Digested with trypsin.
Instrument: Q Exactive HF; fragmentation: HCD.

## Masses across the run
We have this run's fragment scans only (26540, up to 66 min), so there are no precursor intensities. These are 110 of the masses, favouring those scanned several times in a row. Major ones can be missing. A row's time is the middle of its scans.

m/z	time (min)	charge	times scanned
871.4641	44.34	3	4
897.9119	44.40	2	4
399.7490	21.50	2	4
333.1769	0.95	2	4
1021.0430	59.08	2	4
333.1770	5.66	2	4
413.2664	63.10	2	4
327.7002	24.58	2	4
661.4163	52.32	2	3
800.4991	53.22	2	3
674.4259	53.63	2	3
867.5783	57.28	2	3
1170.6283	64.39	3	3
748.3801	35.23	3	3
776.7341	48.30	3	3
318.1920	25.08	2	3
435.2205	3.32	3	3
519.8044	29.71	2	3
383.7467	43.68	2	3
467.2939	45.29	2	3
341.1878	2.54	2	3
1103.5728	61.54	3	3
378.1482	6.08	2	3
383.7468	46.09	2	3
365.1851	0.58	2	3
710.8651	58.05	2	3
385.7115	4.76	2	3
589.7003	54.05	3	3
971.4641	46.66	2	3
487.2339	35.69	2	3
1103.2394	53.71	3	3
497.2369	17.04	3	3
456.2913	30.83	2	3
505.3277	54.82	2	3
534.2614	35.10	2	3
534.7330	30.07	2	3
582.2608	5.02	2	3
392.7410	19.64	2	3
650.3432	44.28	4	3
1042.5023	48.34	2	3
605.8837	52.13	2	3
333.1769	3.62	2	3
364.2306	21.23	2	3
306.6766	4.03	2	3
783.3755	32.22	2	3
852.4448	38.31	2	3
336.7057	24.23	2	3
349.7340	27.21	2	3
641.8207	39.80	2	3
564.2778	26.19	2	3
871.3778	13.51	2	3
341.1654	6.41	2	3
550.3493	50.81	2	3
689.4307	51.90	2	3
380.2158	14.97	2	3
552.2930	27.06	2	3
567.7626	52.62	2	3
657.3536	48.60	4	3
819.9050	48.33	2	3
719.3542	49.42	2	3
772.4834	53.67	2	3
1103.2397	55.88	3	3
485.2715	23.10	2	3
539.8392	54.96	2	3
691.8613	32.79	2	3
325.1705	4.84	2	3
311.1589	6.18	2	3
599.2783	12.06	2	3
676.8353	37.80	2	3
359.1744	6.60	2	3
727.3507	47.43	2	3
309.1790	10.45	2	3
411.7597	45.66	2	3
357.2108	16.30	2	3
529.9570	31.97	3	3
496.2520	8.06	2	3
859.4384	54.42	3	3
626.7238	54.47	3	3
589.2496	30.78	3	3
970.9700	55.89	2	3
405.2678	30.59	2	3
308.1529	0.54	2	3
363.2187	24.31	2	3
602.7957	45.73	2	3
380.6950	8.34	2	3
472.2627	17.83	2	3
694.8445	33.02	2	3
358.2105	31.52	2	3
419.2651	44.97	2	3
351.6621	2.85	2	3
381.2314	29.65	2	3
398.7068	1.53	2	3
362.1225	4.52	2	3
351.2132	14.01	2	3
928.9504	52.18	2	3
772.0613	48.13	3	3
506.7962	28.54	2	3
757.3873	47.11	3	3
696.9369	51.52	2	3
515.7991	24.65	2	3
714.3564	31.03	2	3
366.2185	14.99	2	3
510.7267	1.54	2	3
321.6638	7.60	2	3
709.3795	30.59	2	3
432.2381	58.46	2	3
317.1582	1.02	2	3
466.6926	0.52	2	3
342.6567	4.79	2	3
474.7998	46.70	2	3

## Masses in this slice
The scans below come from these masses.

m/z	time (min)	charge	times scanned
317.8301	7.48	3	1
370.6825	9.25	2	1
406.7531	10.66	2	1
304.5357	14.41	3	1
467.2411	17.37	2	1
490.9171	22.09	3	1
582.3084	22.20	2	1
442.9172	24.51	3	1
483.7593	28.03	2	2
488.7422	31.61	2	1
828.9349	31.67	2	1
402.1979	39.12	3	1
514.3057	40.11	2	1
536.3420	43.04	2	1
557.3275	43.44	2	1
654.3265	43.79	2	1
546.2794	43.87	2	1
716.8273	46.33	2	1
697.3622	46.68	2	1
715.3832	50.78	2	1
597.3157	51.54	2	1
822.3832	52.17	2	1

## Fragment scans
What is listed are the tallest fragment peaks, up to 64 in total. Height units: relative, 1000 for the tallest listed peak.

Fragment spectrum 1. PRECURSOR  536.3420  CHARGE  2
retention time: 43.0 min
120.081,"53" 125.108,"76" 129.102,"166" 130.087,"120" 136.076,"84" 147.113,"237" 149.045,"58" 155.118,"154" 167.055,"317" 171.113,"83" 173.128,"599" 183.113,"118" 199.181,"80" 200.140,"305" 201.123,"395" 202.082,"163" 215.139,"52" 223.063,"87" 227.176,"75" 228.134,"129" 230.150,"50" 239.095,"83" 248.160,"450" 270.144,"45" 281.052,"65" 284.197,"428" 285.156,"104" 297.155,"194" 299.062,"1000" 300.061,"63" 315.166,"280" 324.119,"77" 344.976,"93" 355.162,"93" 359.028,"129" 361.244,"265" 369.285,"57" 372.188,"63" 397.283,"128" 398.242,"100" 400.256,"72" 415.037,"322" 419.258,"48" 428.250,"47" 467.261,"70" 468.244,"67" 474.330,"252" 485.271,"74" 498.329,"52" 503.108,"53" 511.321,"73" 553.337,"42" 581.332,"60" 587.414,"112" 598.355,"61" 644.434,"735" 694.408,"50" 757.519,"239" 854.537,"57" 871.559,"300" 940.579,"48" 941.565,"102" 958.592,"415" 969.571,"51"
Rank 1: LSNLGILITK, probability 0.99
Peak identities: y1-H2O 129.10; y1-NH3 130.09; y1 147.11; internal LG 171.11; a2 173.13; b2-H2O 183.11; internal IL-CO 199.18; internal NL-CO 200.14; b2 201.12; internal SN 202.08; internal IT 215.14; internal IL 227.18; internal NL 228.13; y2-H2O 230.15; y2 248.16; internal LGI 284.20; internal NLG 285.16; b3-H2O 297.16; b3 315.17; y3 361.24; internal SNLG 372.19; internal LGIL 397.28; internal NLGI 398.24; a4 400.26; b4 428.25; b5-H2O 467.26; b5-NH3 468.24; y4 474.33; b5 485.27; b6-NH3 581.33; y5 587.41; b6 598.36; y6 644.43; b7-NH3 694.41; y7 757.52; y8-NH3 854.54; y8 871.56; y9-H2O 940.58; y9-NH3 941.57; y9 958.59

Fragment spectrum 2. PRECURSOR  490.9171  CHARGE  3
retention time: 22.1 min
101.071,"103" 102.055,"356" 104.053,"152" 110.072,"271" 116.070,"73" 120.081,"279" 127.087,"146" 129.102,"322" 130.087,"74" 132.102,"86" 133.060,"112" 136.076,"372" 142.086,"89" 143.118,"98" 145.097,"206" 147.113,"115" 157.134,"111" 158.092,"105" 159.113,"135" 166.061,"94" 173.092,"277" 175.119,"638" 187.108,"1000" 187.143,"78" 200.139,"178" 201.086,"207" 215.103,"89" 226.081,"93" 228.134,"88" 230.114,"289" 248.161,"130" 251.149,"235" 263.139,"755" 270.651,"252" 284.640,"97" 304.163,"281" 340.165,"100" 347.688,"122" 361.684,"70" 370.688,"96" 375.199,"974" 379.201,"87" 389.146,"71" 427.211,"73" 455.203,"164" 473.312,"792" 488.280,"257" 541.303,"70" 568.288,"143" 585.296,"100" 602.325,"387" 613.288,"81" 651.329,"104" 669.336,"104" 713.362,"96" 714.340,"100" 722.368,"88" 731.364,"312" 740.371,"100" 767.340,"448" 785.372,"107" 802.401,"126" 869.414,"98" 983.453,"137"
Rank 1: IHM[+15.9949]GITAENIAER, probability 0.99
Peak identities: imm. E 102.06; imm. M 104.05; imm. H 110.07; y1-NH3 158.09; y1 175.12; b2 251.15; y2 304.16; b7-H2O²⁺ 361.68; b7²⁺ 370.69; y3 375.20; a4 427.21; b4 455.20; y4 488.28; b5 568.29; y5-NH3 585.30; y5 602.33; b6-H2O 651.33; b6 669.34; y6-NH3 714.34; b7-H2O 722.37; y6 731.36; b7 740.37; y7-NH3 785.37; y7 802.40; b8 869.41; b9 983.45

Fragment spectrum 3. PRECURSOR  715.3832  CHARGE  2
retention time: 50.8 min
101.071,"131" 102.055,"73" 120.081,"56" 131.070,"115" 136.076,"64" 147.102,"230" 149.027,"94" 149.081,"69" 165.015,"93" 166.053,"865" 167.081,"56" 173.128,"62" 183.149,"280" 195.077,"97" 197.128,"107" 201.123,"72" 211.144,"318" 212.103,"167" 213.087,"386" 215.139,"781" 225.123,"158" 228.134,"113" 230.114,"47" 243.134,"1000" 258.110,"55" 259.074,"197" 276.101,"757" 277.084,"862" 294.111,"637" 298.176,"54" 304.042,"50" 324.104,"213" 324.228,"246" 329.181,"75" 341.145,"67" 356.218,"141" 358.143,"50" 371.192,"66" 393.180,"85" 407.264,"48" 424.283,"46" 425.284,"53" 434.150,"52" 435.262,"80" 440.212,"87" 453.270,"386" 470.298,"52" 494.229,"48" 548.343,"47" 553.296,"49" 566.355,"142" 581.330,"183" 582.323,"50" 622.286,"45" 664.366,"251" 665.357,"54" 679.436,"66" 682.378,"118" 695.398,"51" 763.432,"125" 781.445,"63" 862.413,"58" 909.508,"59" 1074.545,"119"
Rank 1: ELLPLLEQTVQM[+15.9949], probability 0.99
Peak identities: imm. Q 101.07; a1 102.06; y1 166.05; internal TV-CO 173.13; internal LP-CO 183.15; internal TV 201.12; internal LP 211.14; a2 215.14; b2-H2O 225.12; internal VQ 228.13; y2-CH4SO 230.11; b2 243.13; internal EQ 258.11; y2-H2O 276.10; y2-NH3 277.08; y2 294.11; internal LLP 324.23; y3-CH4SO 329.18; b3 356.22; internal LEQ 371.19; y3 393.18; b4-H2O 435.26; b4 453.27; y4 494.23; b5-H2O 548.34; b5 566.36; internal PLLEQ 581.33; y5 622.29; b6 679.44; internal PLLEQT 682.38; y9 1074.55

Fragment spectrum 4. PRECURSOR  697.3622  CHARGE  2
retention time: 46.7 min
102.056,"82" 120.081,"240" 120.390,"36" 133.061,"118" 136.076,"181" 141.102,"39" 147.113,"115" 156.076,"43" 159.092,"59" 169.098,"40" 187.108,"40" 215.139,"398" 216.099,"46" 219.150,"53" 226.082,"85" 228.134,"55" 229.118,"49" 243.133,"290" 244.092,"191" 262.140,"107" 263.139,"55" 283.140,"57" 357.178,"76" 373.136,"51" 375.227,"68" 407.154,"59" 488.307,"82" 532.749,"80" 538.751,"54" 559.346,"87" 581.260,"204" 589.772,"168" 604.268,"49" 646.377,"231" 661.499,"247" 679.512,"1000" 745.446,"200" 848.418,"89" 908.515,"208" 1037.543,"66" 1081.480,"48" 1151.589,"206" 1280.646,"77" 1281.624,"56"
Rank 1: IENEYVSALLDK, probability 0.99
Peak identities: imm. E 102.06; imm. Y 136.08; y1 147.11; internal VS-H2O 169.10; internal VS 187.11; a2 215.14; internal EN-CO 216.10; internal EN-H2O 226.08; internal LD 229.12; b2 243.13; internal EN 244.09; y2 262.14; internal YV 263.14; b3 357.18; internal ENE 373.14; y3 375.23; internal NEY 407.15; y4 488.31; y5 559.35; y6 646.38; y7 745.45; y8 908.52; y9 1037.54; y10 1151.59; y11 1280.65

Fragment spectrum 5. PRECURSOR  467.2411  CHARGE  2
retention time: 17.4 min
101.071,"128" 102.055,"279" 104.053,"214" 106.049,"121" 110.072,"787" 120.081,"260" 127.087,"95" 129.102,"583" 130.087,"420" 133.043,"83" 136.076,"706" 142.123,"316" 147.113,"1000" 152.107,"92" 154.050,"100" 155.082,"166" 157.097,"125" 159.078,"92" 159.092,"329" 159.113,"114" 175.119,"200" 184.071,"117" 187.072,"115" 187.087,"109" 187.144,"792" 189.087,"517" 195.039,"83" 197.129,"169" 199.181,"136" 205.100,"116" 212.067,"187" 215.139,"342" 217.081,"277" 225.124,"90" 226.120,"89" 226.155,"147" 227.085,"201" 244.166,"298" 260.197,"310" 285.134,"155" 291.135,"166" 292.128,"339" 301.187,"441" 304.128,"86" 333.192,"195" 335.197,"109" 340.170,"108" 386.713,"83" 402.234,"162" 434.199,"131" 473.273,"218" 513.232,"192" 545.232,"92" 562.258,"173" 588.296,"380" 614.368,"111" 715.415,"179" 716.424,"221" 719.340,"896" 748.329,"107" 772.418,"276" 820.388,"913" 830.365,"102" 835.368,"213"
Rank 1: ITMDATGPK, probability 0.99
Peak identities: imm. M 104.05; y1-H2O 129.10; y1-NH3 130.09; y1 147.11; a2 187.14; b2-H2O 197.13; b2 215.14; y2-H2O 226.16; y2 244.17; y3 301.19; y4 402.23; y5 473.27; y6 588.30; y7 719.34; y8 820.39

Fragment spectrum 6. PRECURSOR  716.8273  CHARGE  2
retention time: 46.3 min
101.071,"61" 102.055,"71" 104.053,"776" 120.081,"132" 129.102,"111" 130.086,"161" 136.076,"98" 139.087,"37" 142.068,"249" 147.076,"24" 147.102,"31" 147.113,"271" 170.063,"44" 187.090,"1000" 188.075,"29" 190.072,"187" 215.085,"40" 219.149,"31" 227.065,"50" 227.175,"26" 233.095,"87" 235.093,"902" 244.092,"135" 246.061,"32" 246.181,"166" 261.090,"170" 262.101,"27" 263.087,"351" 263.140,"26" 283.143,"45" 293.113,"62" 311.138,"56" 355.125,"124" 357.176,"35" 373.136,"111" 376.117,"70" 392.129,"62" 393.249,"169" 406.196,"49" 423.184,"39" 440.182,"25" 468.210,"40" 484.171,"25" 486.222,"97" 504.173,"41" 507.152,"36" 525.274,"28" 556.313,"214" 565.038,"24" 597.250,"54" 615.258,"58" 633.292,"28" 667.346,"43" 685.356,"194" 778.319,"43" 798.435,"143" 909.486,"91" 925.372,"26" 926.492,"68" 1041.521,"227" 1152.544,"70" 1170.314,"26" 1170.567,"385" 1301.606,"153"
Rank 1: MMEDQIEYFVK, probability 0.99
Peak identities: imm. Q 101.07; imm. E 102.06; imm. M 104.05; imm. F 120.08; y1-H2O 129.10; y1-NH3 130.09; imm. Y 136.08; y1 147.11; internal ME-CO 233.10; a2 235.09; internal DQ 244.09; y2 246.18; internal ME 261.09; b2 263.09; internal YF-CO 283.14; internal EY 293.11; internal YF 311.14; internal EDQ-H2O 355.13; internal DQI 357.18; internal EDQ 373.14; internal MED 376.12; b3 392.13; y3 393.25; internal IEY 406.20; internal EYF 440.18; internal EDQI 486.22; internal MEDQ 504.17; b4 507.15; y4 556.31; y5-H2O 667.35; y5 685.36; y6 798.44; y7 926.49; y8 1041.52; y9-H2O 1152.54; y9 1170.57; y10 1301.61

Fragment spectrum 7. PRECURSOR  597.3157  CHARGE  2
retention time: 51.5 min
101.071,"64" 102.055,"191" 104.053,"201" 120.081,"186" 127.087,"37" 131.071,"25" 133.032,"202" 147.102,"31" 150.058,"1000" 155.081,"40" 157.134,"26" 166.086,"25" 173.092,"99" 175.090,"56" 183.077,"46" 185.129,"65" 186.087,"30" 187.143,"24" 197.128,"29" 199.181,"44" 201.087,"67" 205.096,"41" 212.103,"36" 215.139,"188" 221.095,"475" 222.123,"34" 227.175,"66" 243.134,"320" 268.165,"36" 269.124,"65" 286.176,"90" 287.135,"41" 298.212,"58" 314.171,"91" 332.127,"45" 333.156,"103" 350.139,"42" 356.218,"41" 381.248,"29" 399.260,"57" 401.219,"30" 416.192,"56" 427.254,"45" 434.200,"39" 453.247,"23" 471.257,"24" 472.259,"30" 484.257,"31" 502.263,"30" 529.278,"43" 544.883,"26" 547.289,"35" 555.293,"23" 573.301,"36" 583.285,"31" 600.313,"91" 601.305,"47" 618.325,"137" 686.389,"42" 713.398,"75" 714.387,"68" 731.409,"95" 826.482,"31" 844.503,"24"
Rank 1: FGQTLAILEAM, probability 0.99
Peak identities: imm. Q 101.07; imm. E 102.06; imm. M 104.05; imm. F 120.08; y1 150.06; internal LA-CO 157.13; internal EA-CO 173.09; internal EA-H2O 183.08; internal LA 185.13; internal GQ 186.09; internal TL-CO 187.14; internal TL-H2O 197.13; internal IL-CO 199.18; internal EA 201.09; b2 205.10; internal TL 215.14; y2 221.10; internal IL 227.18; internal LE 243.13; internal TLA-H2O 268.17; internal GQT-H2O 269.12; internal TLA 286.18; internal GQT 287.14; internal LAI 298.21; internal LEA 314.17; y3-H2O 332.13; b3 333.16; y3 350.14; internal ILE 356.22; internal TLAI 399.26; b4-H2O 416.19; internal AILE 427.25; b4 434.20; b5-H2O 529.28; b5 547.29; b6-H2O 600.31; b6 618.33; b7-H2O 713.40; b7-NH3 714.39; b7 731.41; b8-H2O 826.48

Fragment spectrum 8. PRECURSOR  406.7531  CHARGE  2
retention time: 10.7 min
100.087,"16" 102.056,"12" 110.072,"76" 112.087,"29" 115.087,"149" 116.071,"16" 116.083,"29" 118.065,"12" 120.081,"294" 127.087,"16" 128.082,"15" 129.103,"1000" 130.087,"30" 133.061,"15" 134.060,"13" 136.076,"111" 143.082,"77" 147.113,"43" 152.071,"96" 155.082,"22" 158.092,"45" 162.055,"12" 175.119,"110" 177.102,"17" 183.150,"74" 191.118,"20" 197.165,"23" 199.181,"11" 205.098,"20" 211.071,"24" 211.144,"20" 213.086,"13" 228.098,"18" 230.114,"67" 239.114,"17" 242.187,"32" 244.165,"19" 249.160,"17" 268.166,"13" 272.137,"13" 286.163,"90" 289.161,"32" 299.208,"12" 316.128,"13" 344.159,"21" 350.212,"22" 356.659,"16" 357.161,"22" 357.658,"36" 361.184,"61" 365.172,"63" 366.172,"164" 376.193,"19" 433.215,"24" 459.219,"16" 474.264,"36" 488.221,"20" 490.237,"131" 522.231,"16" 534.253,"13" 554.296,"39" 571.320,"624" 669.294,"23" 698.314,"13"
Rank 1: no confident match

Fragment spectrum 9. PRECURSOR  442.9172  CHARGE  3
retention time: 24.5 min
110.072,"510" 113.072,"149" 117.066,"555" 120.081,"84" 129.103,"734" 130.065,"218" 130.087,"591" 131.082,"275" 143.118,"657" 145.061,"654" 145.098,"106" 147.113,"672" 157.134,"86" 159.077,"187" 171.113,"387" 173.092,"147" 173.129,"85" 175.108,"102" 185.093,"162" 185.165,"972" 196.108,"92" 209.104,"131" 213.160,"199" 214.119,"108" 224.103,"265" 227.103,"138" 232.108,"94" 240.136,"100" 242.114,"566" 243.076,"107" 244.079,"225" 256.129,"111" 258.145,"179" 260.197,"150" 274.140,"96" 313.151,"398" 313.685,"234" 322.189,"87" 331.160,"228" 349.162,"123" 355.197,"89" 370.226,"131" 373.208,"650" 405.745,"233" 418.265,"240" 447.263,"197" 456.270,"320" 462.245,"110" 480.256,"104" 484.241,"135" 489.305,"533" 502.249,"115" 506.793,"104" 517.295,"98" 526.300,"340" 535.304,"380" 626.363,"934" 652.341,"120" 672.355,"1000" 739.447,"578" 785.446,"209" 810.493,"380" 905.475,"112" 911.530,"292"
Rank 1: SGLGTTAIHAGTLK, probability 0.99
Peak identities: imm. H 110.07; a2 117.07; y1-H2O 129.10; y1-NH3 130.09; internal GT-CO 131.08; internal GL-CO 143.12; b2 145.06; internal TA-CO 145.10; y1 147.11; internal GT 159.08; internal GL 171.11; internal TA 173.09; internal HA 209.10; b3-H2O 240.14; internal TTA-H2O 256.13; b3 258.15; y2 260.20; internal TTA 274.14; y6²⁺ 313.69; internal AIH 322.19; internal GTTA 331.16; y7²⁺ 370.23; internal LGTT 373.21; y8²⁺ 405.75; y4 418.27; y9-H2O²⁺ 447.26; y9²⁺ 456.27; y5 489.31; y10²⁺ 506.79; y11-H2O²⁺ 526.30; y11²⁺ 535.30; y6 626.36; y7 739.45; y9 911.53

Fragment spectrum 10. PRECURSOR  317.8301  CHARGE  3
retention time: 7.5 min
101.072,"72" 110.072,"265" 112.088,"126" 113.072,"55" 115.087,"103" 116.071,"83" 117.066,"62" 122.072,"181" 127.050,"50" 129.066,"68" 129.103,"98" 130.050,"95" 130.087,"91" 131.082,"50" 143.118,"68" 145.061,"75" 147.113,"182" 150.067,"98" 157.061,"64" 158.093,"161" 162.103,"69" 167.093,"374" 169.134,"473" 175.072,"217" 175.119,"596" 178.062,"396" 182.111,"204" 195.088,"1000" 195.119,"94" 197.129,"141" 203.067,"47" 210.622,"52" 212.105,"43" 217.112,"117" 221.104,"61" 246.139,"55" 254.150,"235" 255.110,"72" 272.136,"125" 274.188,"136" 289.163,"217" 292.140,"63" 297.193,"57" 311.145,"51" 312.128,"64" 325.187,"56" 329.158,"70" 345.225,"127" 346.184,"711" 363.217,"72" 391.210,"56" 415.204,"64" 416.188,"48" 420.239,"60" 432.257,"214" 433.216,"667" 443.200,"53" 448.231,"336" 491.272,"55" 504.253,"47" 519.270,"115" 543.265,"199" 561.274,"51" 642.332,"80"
Rank 1: GHPVGASGNR, probability 0.99
Peak identities: internal GA-CO 101.07; imm. H 110.07; imm. R-NH3 112.09; internal SG-CO 117.07; internal SG-H2O 127.05; internal GA 129.07; internal SG 145.06; y1-NH3 158.09; a2 167.09; internal PV-CO 169.13; y1 175.12; b2 195.09; internal PV 197.13; y4²⁺ 217.11; internal PVG 254.15; y2-NH3 272.14; y2 289.16; b3 292.14; internal PVGA 325.19; y3-NH3 329.16; y3 346.18; a4 363.22; b4 391.21; y4-H2O 415.20; y4-NH3 416.19; a5 420.24; y4 433.22; b5 448.23; a6 491.27; y5 504.25; b6 519.27; y6-H2O 543.27; y6 561.27; y7-H2O 642.33

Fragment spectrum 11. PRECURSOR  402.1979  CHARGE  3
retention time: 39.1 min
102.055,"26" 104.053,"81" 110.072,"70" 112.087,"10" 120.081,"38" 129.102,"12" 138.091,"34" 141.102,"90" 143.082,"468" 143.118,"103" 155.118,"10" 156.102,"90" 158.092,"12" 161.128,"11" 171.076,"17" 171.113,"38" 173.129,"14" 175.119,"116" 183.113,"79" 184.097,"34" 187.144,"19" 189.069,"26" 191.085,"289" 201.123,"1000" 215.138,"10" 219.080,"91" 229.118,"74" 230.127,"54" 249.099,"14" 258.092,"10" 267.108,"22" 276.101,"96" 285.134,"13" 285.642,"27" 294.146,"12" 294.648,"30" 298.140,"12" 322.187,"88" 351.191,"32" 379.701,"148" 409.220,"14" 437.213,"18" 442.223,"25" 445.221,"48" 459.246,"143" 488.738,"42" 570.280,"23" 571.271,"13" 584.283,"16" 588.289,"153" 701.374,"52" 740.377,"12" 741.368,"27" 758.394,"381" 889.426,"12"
Rank 1: DLSMGLEHFR, probability 0.99
Peak identities: imm. E 102.06; imm. M 104.05; imm. H 110.07; imm. R-NH3 112.09; imm. F 120.08; internal GL-CO 143.12; y1-NH3 158.09; internal GL 171.11; y1 175.12; internal MG 189.07; internal SM-CO 191.09; a2 201.12; internal SM 219.08; b2 229.12; y3²⁺ 230.13; internal EH-H2O 249.10; internal SMG-H2O 258.09; internal EH 267.11; internal SMG 276.10; internal HF 285.13; y4-H2O²⁺ 285.64; y4²⁺ 294.65; b3-H2O 298.14; y2 322.19; y5²⁺ 351.19; y6²⁺ 379.70; internal GLEH 437.21; y3-NH3 442.22; y7²⁺ 445.22; y3 459.25; y8²⁺ 488.74; y4-H2O 570.28; y4 588.29; y5 701.37; y6-H2O 740.38; y6-NH3 741.37; y6 758.39

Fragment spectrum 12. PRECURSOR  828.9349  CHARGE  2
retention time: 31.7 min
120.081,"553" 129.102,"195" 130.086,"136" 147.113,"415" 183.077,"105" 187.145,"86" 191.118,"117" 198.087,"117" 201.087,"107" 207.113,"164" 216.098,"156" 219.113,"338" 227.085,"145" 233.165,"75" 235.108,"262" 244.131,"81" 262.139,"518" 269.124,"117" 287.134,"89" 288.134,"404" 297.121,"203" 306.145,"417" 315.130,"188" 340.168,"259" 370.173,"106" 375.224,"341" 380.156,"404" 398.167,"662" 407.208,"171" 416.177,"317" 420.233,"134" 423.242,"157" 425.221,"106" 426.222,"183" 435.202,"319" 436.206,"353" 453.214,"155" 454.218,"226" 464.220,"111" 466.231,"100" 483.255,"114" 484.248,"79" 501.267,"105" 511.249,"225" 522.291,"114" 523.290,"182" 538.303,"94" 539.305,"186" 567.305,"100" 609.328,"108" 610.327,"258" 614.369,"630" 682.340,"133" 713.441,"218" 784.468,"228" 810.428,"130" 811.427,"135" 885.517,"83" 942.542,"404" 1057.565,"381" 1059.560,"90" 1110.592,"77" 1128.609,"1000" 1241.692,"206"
Rank 1: no peptide assigned

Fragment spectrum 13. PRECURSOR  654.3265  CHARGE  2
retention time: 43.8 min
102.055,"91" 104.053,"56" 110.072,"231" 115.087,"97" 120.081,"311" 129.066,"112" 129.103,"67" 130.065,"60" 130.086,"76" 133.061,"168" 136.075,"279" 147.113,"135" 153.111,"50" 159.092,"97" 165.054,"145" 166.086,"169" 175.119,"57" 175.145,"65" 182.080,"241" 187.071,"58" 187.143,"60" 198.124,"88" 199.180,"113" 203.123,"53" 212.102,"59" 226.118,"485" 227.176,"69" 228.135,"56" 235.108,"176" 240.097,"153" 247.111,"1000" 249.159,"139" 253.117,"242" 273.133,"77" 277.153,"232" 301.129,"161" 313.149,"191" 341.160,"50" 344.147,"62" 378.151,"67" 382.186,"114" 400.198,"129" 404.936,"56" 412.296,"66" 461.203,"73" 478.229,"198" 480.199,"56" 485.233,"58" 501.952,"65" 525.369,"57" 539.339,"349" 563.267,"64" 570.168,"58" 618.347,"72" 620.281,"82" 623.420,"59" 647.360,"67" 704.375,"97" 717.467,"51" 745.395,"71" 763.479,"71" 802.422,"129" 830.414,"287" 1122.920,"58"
Rank 1: HYVYGPLPQSF, probability 0.99
Peak identities: imm. H 110.07; imm. F 120.08; imm. Y 136.08; y1 166.09; y2-H2O 235.11; y2 253.12; a2 273.13; b2 301.13; internal PQS 313.15; b3-H2O 382.19; b3 400.20; y4-NH3 461.20; y4 478.23; b4 563.27; b5 620.28; y7 745.40; a7 802.42; b7 830.41

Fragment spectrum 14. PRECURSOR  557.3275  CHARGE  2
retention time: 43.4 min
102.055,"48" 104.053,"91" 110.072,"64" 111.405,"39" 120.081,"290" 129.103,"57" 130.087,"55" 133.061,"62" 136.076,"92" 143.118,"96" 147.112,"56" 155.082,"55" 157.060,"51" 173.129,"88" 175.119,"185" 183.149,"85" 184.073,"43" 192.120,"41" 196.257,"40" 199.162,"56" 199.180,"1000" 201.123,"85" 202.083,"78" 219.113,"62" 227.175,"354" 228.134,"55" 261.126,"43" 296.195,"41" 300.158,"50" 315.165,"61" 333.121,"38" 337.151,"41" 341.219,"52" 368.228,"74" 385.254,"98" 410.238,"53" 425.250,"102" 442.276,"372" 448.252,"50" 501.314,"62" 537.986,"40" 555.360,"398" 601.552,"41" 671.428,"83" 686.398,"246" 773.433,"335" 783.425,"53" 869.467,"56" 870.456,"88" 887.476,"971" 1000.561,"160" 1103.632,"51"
Rank 1: LLNSMLGPIR, probability 0.99
Peak identities: imm. M 104.05; internal GP 155.08; y1 175.12; internal NS-H2O 184.07; a2 199.18; internal NS 202.08; b2 227.18; internal LN 228.13; internal LNS 315.17; internal NSM 333.12; b3 341.22; y3-NH3 368.23; y3 385.25; b4-H2O 410.24; y4-NH3 425.25; y4 442.28; y5 555.36; y6 686.40; y7 773.43; y8-H2O 869.47; y8-NH3 870.46; y8 887.48; y9 1000.56

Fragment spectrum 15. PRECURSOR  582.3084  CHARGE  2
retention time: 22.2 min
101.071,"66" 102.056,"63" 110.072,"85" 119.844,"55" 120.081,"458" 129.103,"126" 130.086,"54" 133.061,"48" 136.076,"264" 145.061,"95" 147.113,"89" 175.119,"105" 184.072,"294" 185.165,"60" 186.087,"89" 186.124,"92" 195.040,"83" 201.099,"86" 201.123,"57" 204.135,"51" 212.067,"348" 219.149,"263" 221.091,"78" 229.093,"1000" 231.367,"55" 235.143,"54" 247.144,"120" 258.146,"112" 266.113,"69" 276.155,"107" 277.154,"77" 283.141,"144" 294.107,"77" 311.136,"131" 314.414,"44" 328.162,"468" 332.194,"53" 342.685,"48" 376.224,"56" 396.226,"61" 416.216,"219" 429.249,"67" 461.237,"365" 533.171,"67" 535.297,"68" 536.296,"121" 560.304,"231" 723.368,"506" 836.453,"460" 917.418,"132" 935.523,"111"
Rank 1: NNVIYVGQEK, probability 0.99
Peak identities: imm. Q 101.07; imm. E 102.06; y1-H2O 129.10; y1-NH3 130.09; imm. Y 136.08; y1 147.11; internal GQ 186.09; a2 201.10; b2-NH3 212.07; b2 229.09; y2-H2O 258.15; y2 276.16; internal IY 277.15; b3-NH3 311.14; b3 328.16; internal VIY 376.22; y4 461.24; y5 560.30; y6 723.37; y7 836.45; y8 935.52

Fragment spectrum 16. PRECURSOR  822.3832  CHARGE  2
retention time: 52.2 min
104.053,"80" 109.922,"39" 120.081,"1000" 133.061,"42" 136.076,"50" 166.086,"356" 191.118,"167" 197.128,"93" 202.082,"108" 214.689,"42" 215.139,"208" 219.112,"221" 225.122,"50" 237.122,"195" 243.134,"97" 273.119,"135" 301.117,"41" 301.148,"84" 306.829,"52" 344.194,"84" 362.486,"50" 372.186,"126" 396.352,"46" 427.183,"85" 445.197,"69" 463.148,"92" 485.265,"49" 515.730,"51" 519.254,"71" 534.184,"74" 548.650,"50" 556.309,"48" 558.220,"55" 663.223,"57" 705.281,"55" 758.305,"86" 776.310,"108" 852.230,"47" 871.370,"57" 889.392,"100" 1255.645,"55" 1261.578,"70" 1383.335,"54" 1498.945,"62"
Rank 1: ELSDMEAIASNVFAF, probability 0.99
Peak identities: imm. M 104.05; imm. F 120.08; y1 166.09; internal SN 202.08; a2 215.14; y2-H2O 219.11; b2-H2O 225.12; y2 237.12; b2 243.13; internal ASN 273.12; internal SNV 301.15; internal ASNV 372.19; b4-H2O 427.18; b4 445.20; internal SDME 463.15; b5-H2O 558.22; b6 705.28; b7-H2O 758.31; b7 776.31; b8-H2O 871.37; b8 889.39

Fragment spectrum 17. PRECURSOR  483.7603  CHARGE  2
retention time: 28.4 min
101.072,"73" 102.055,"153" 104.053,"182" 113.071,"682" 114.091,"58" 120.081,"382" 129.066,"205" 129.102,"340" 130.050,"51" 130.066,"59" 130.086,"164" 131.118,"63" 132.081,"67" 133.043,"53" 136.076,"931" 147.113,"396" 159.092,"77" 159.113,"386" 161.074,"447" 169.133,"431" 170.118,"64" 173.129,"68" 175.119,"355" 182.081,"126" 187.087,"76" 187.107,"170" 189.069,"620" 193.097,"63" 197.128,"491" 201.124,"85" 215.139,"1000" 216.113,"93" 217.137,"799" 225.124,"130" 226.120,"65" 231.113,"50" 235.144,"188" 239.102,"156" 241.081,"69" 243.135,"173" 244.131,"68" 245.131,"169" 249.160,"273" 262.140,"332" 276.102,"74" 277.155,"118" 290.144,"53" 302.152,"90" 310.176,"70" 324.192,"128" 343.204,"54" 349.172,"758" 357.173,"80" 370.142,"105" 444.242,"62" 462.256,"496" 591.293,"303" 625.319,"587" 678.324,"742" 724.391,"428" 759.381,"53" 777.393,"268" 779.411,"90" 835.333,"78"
Rank 1: EIVYLSDK, probability 0.99
Peak identities: a1 102.06; y1-H2O 129.10; y1-NH3 130.09; imm. Y 136.08; y1 147.11; a2 215.14; b2-H2O 225.12; b2 243.14; y2-H2O 244.13; y2 262.14; b3-H2O 324.19; y3 349.17; y4-H2O 444.24; y4 462.26; y5 625.32; y6 724.39

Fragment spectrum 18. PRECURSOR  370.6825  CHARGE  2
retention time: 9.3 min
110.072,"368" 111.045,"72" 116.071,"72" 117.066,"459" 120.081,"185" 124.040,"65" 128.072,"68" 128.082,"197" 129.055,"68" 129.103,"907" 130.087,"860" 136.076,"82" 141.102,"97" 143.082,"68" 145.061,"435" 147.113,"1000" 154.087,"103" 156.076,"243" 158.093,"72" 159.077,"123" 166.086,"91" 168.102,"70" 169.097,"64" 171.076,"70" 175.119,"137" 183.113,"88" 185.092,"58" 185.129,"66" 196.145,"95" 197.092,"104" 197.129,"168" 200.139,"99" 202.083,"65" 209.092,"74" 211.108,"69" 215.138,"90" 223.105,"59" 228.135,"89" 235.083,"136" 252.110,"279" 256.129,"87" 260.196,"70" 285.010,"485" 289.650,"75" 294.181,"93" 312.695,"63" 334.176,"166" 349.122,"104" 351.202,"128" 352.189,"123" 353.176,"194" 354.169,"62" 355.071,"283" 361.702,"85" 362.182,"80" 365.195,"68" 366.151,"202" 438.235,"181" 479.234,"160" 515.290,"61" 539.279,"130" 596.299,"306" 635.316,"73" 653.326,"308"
Rank 1: SGGTSGFK, probability 0.99
Peak identities: a2 117.07; imm. F 120.08; y1-H2O 129.10; y1-NH3 130.09; b2 145.06; y1 147.11; internal GT 159.08; b3 202.08; y4-NH3²⁺ 211.11; y6-H2O²⁺ 289.65; y2 294.18; y3-NH3 334.18; y3 351.20; y4 438.24; y5 539.28; y6 596.30; y7-H2O 635.32; y7 653.33

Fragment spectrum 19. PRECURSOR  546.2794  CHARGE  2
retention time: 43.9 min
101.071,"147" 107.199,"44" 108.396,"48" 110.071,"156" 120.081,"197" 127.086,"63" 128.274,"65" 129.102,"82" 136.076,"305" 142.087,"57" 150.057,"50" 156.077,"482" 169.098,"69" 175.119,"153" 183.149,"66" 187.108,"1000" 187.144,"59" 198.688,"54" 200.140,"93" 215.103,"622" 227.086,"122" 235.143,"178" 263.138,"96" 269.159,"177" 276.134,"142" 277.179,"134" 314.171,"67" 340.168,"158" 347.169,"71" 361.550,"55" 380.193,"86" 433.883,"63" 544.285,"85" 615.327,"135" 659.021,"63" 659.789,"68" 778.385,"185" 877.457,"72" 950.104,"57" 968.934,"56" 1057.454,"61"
Rank 1: DVVYAFQLH, probability 0.99
Peak identities: imm. Q 101.07; imm. H 110.07; imm. F 120.08; imm. Y 136.08; y1 156.08; a2 187.11; b2 215.10; internal VY-CO 235.14; internal VY 263.14; y2 269.16; internal FQ 276.13; b3 314.17; internal AFQ 347.17; y3-NH3 380.19; y4 544.29; y5 615.33; y6 778.39; y7 877.46

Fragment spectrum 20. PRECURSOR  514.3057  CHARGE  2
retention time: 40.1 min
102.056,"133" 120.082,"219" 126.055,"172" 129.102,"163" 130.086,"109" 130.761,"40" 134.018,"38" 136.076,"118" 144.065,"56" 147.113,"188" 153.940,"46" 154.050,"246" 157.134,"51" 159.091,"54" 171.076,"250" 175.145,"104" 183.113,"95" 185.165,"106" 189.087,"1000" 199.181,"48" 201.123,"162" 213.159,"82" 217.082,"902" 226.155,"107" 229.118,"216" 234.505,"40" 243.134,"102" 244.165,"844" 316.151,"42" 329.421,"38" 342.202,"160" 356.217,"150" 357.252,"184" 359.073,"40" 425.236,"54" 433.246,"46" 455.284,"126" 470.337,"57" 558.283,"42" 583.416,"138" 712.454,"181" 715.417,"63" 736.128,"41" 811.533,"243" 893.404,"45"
Rank 1: SEVELILPK, probability 0.99
Peak identities: imm. E 102.06; y1-H2O 129.10; y1-NH3 130.09; y1 147.11; a2 189.09; internal EV-CO 201.12; b2 217.08; y2-H2O 226.16; internal EV 229.12; internal EL 243.13; y2 244.17; b3 316.15; internal VEL 342.20; internal ELI 356.22; y3 357.25; internal VELI 455.28; y4 470.34; b5 558.28; y5 583.42; y6 712.45; y7 811.53

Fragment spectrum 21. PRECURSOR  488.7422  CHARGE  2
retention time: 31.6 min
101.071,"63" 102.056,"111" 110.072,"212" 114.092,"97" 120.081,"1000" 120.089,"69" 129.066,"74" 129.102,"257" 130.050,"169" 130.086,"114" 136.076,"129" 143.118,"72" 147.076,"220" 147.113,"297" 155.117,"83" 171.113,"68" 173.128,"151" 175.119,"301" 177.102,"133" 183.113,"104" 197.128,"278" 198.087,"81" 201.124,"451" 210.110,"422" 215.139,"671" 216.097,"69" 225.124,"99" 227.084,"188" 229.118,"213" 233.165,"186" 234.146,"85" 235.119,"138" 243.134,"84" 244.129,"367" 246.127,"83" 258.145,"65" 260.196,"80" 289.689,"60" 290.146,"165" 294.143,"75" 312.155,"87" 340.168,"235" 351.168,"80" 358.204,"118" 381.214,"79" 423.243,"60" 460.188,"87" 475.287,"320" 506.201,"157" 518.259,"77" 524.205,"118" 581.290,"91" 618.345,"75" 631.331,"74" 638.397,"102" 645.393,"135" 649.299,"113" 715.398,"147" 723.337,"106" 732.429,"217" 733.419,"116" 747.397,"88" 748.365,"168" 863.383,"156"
Rank 1: IDVMLDDR, probability 0.99
Peak identities: y1 175.12; a2 201.12; b2 229.12; y2 290.15; y4 518.26; y5 649.30; y6 748.37; y7 863.38

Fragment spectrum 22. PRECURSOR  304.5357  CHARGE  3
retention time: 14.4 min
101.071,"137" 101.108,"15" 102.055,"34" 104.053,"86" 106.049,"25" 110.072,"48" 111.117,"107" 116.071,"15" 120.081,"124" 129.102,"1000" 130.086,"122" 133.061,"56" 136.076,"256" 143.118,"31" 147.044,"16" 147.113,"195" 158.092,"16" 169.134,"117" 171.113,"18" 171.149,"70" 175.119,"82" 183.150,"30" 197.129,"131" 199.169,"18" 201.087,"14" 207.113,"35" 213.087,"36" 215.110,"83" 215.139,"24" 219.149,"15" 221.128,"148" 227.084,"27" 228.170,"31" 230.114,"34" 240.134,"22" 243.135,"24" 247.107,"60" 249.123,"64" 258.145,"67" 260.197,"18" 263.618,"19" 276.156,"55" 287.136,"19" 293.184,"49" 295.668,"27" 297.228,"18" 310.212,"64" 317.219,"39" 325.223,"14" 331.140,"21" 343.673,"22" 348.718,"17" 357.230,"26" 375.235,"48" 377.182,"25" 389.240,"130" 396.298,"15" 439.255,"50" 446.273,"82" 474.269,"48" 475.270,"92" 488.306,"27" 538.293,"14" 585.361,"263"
Rank 1: VVKPVLEK, probability 0.99
Peak identities: imm. K 101.11; imm. E 102.06; y1-H2O 129.10; y1-NH3 130.09; y1 147.11; a2 171.15; y2-H2O 258.15; y2 276.16; y5²⁺ 293.18; b3-NH3 310.21; internal VKP 325.22; y6-NH3²⁺ 348.72; y6²⁺ 357.23; y3 389.24; internal PVLE 439.26; y4 488.31; y5 585.36

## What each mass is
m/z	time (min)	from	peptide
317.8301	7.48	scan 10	GHPVGASGNR
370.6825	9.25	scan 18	SGGTSGFK
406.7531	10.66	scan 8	unassigned
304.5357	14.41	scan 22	VVKPVLEK
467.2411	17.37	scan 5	ITMDATGPK
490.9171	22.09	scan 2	IHM[+15.9949]GITAENIAER
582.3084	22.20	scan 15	NNVIYVGQEK
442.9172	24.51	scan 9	SGLGTTAIHAGTLK
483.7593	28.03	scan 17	EIVYLSDK
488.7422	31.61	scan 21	IDVMLDDR
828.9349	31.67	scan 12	unassigned
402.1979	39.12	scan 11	DLSMGLEHFR
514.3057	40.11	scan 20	SEVELILPK
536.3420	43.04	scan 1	LSNLGILITK
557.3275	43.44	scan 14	LLNSMLGPIR
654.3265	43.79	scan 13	HYVYGPLPQSF
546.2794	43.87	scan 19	DVVYAFQLH
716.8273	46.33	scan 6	MMEDQIEYFVK
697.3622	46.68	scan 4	IENEYVSALLDK
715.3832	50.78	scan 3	ELLPLLEQTVQM[+15.9949]
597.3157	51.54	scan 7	FGQTLAILEAM
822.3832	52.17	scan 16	ELSDMEAIASNVFAF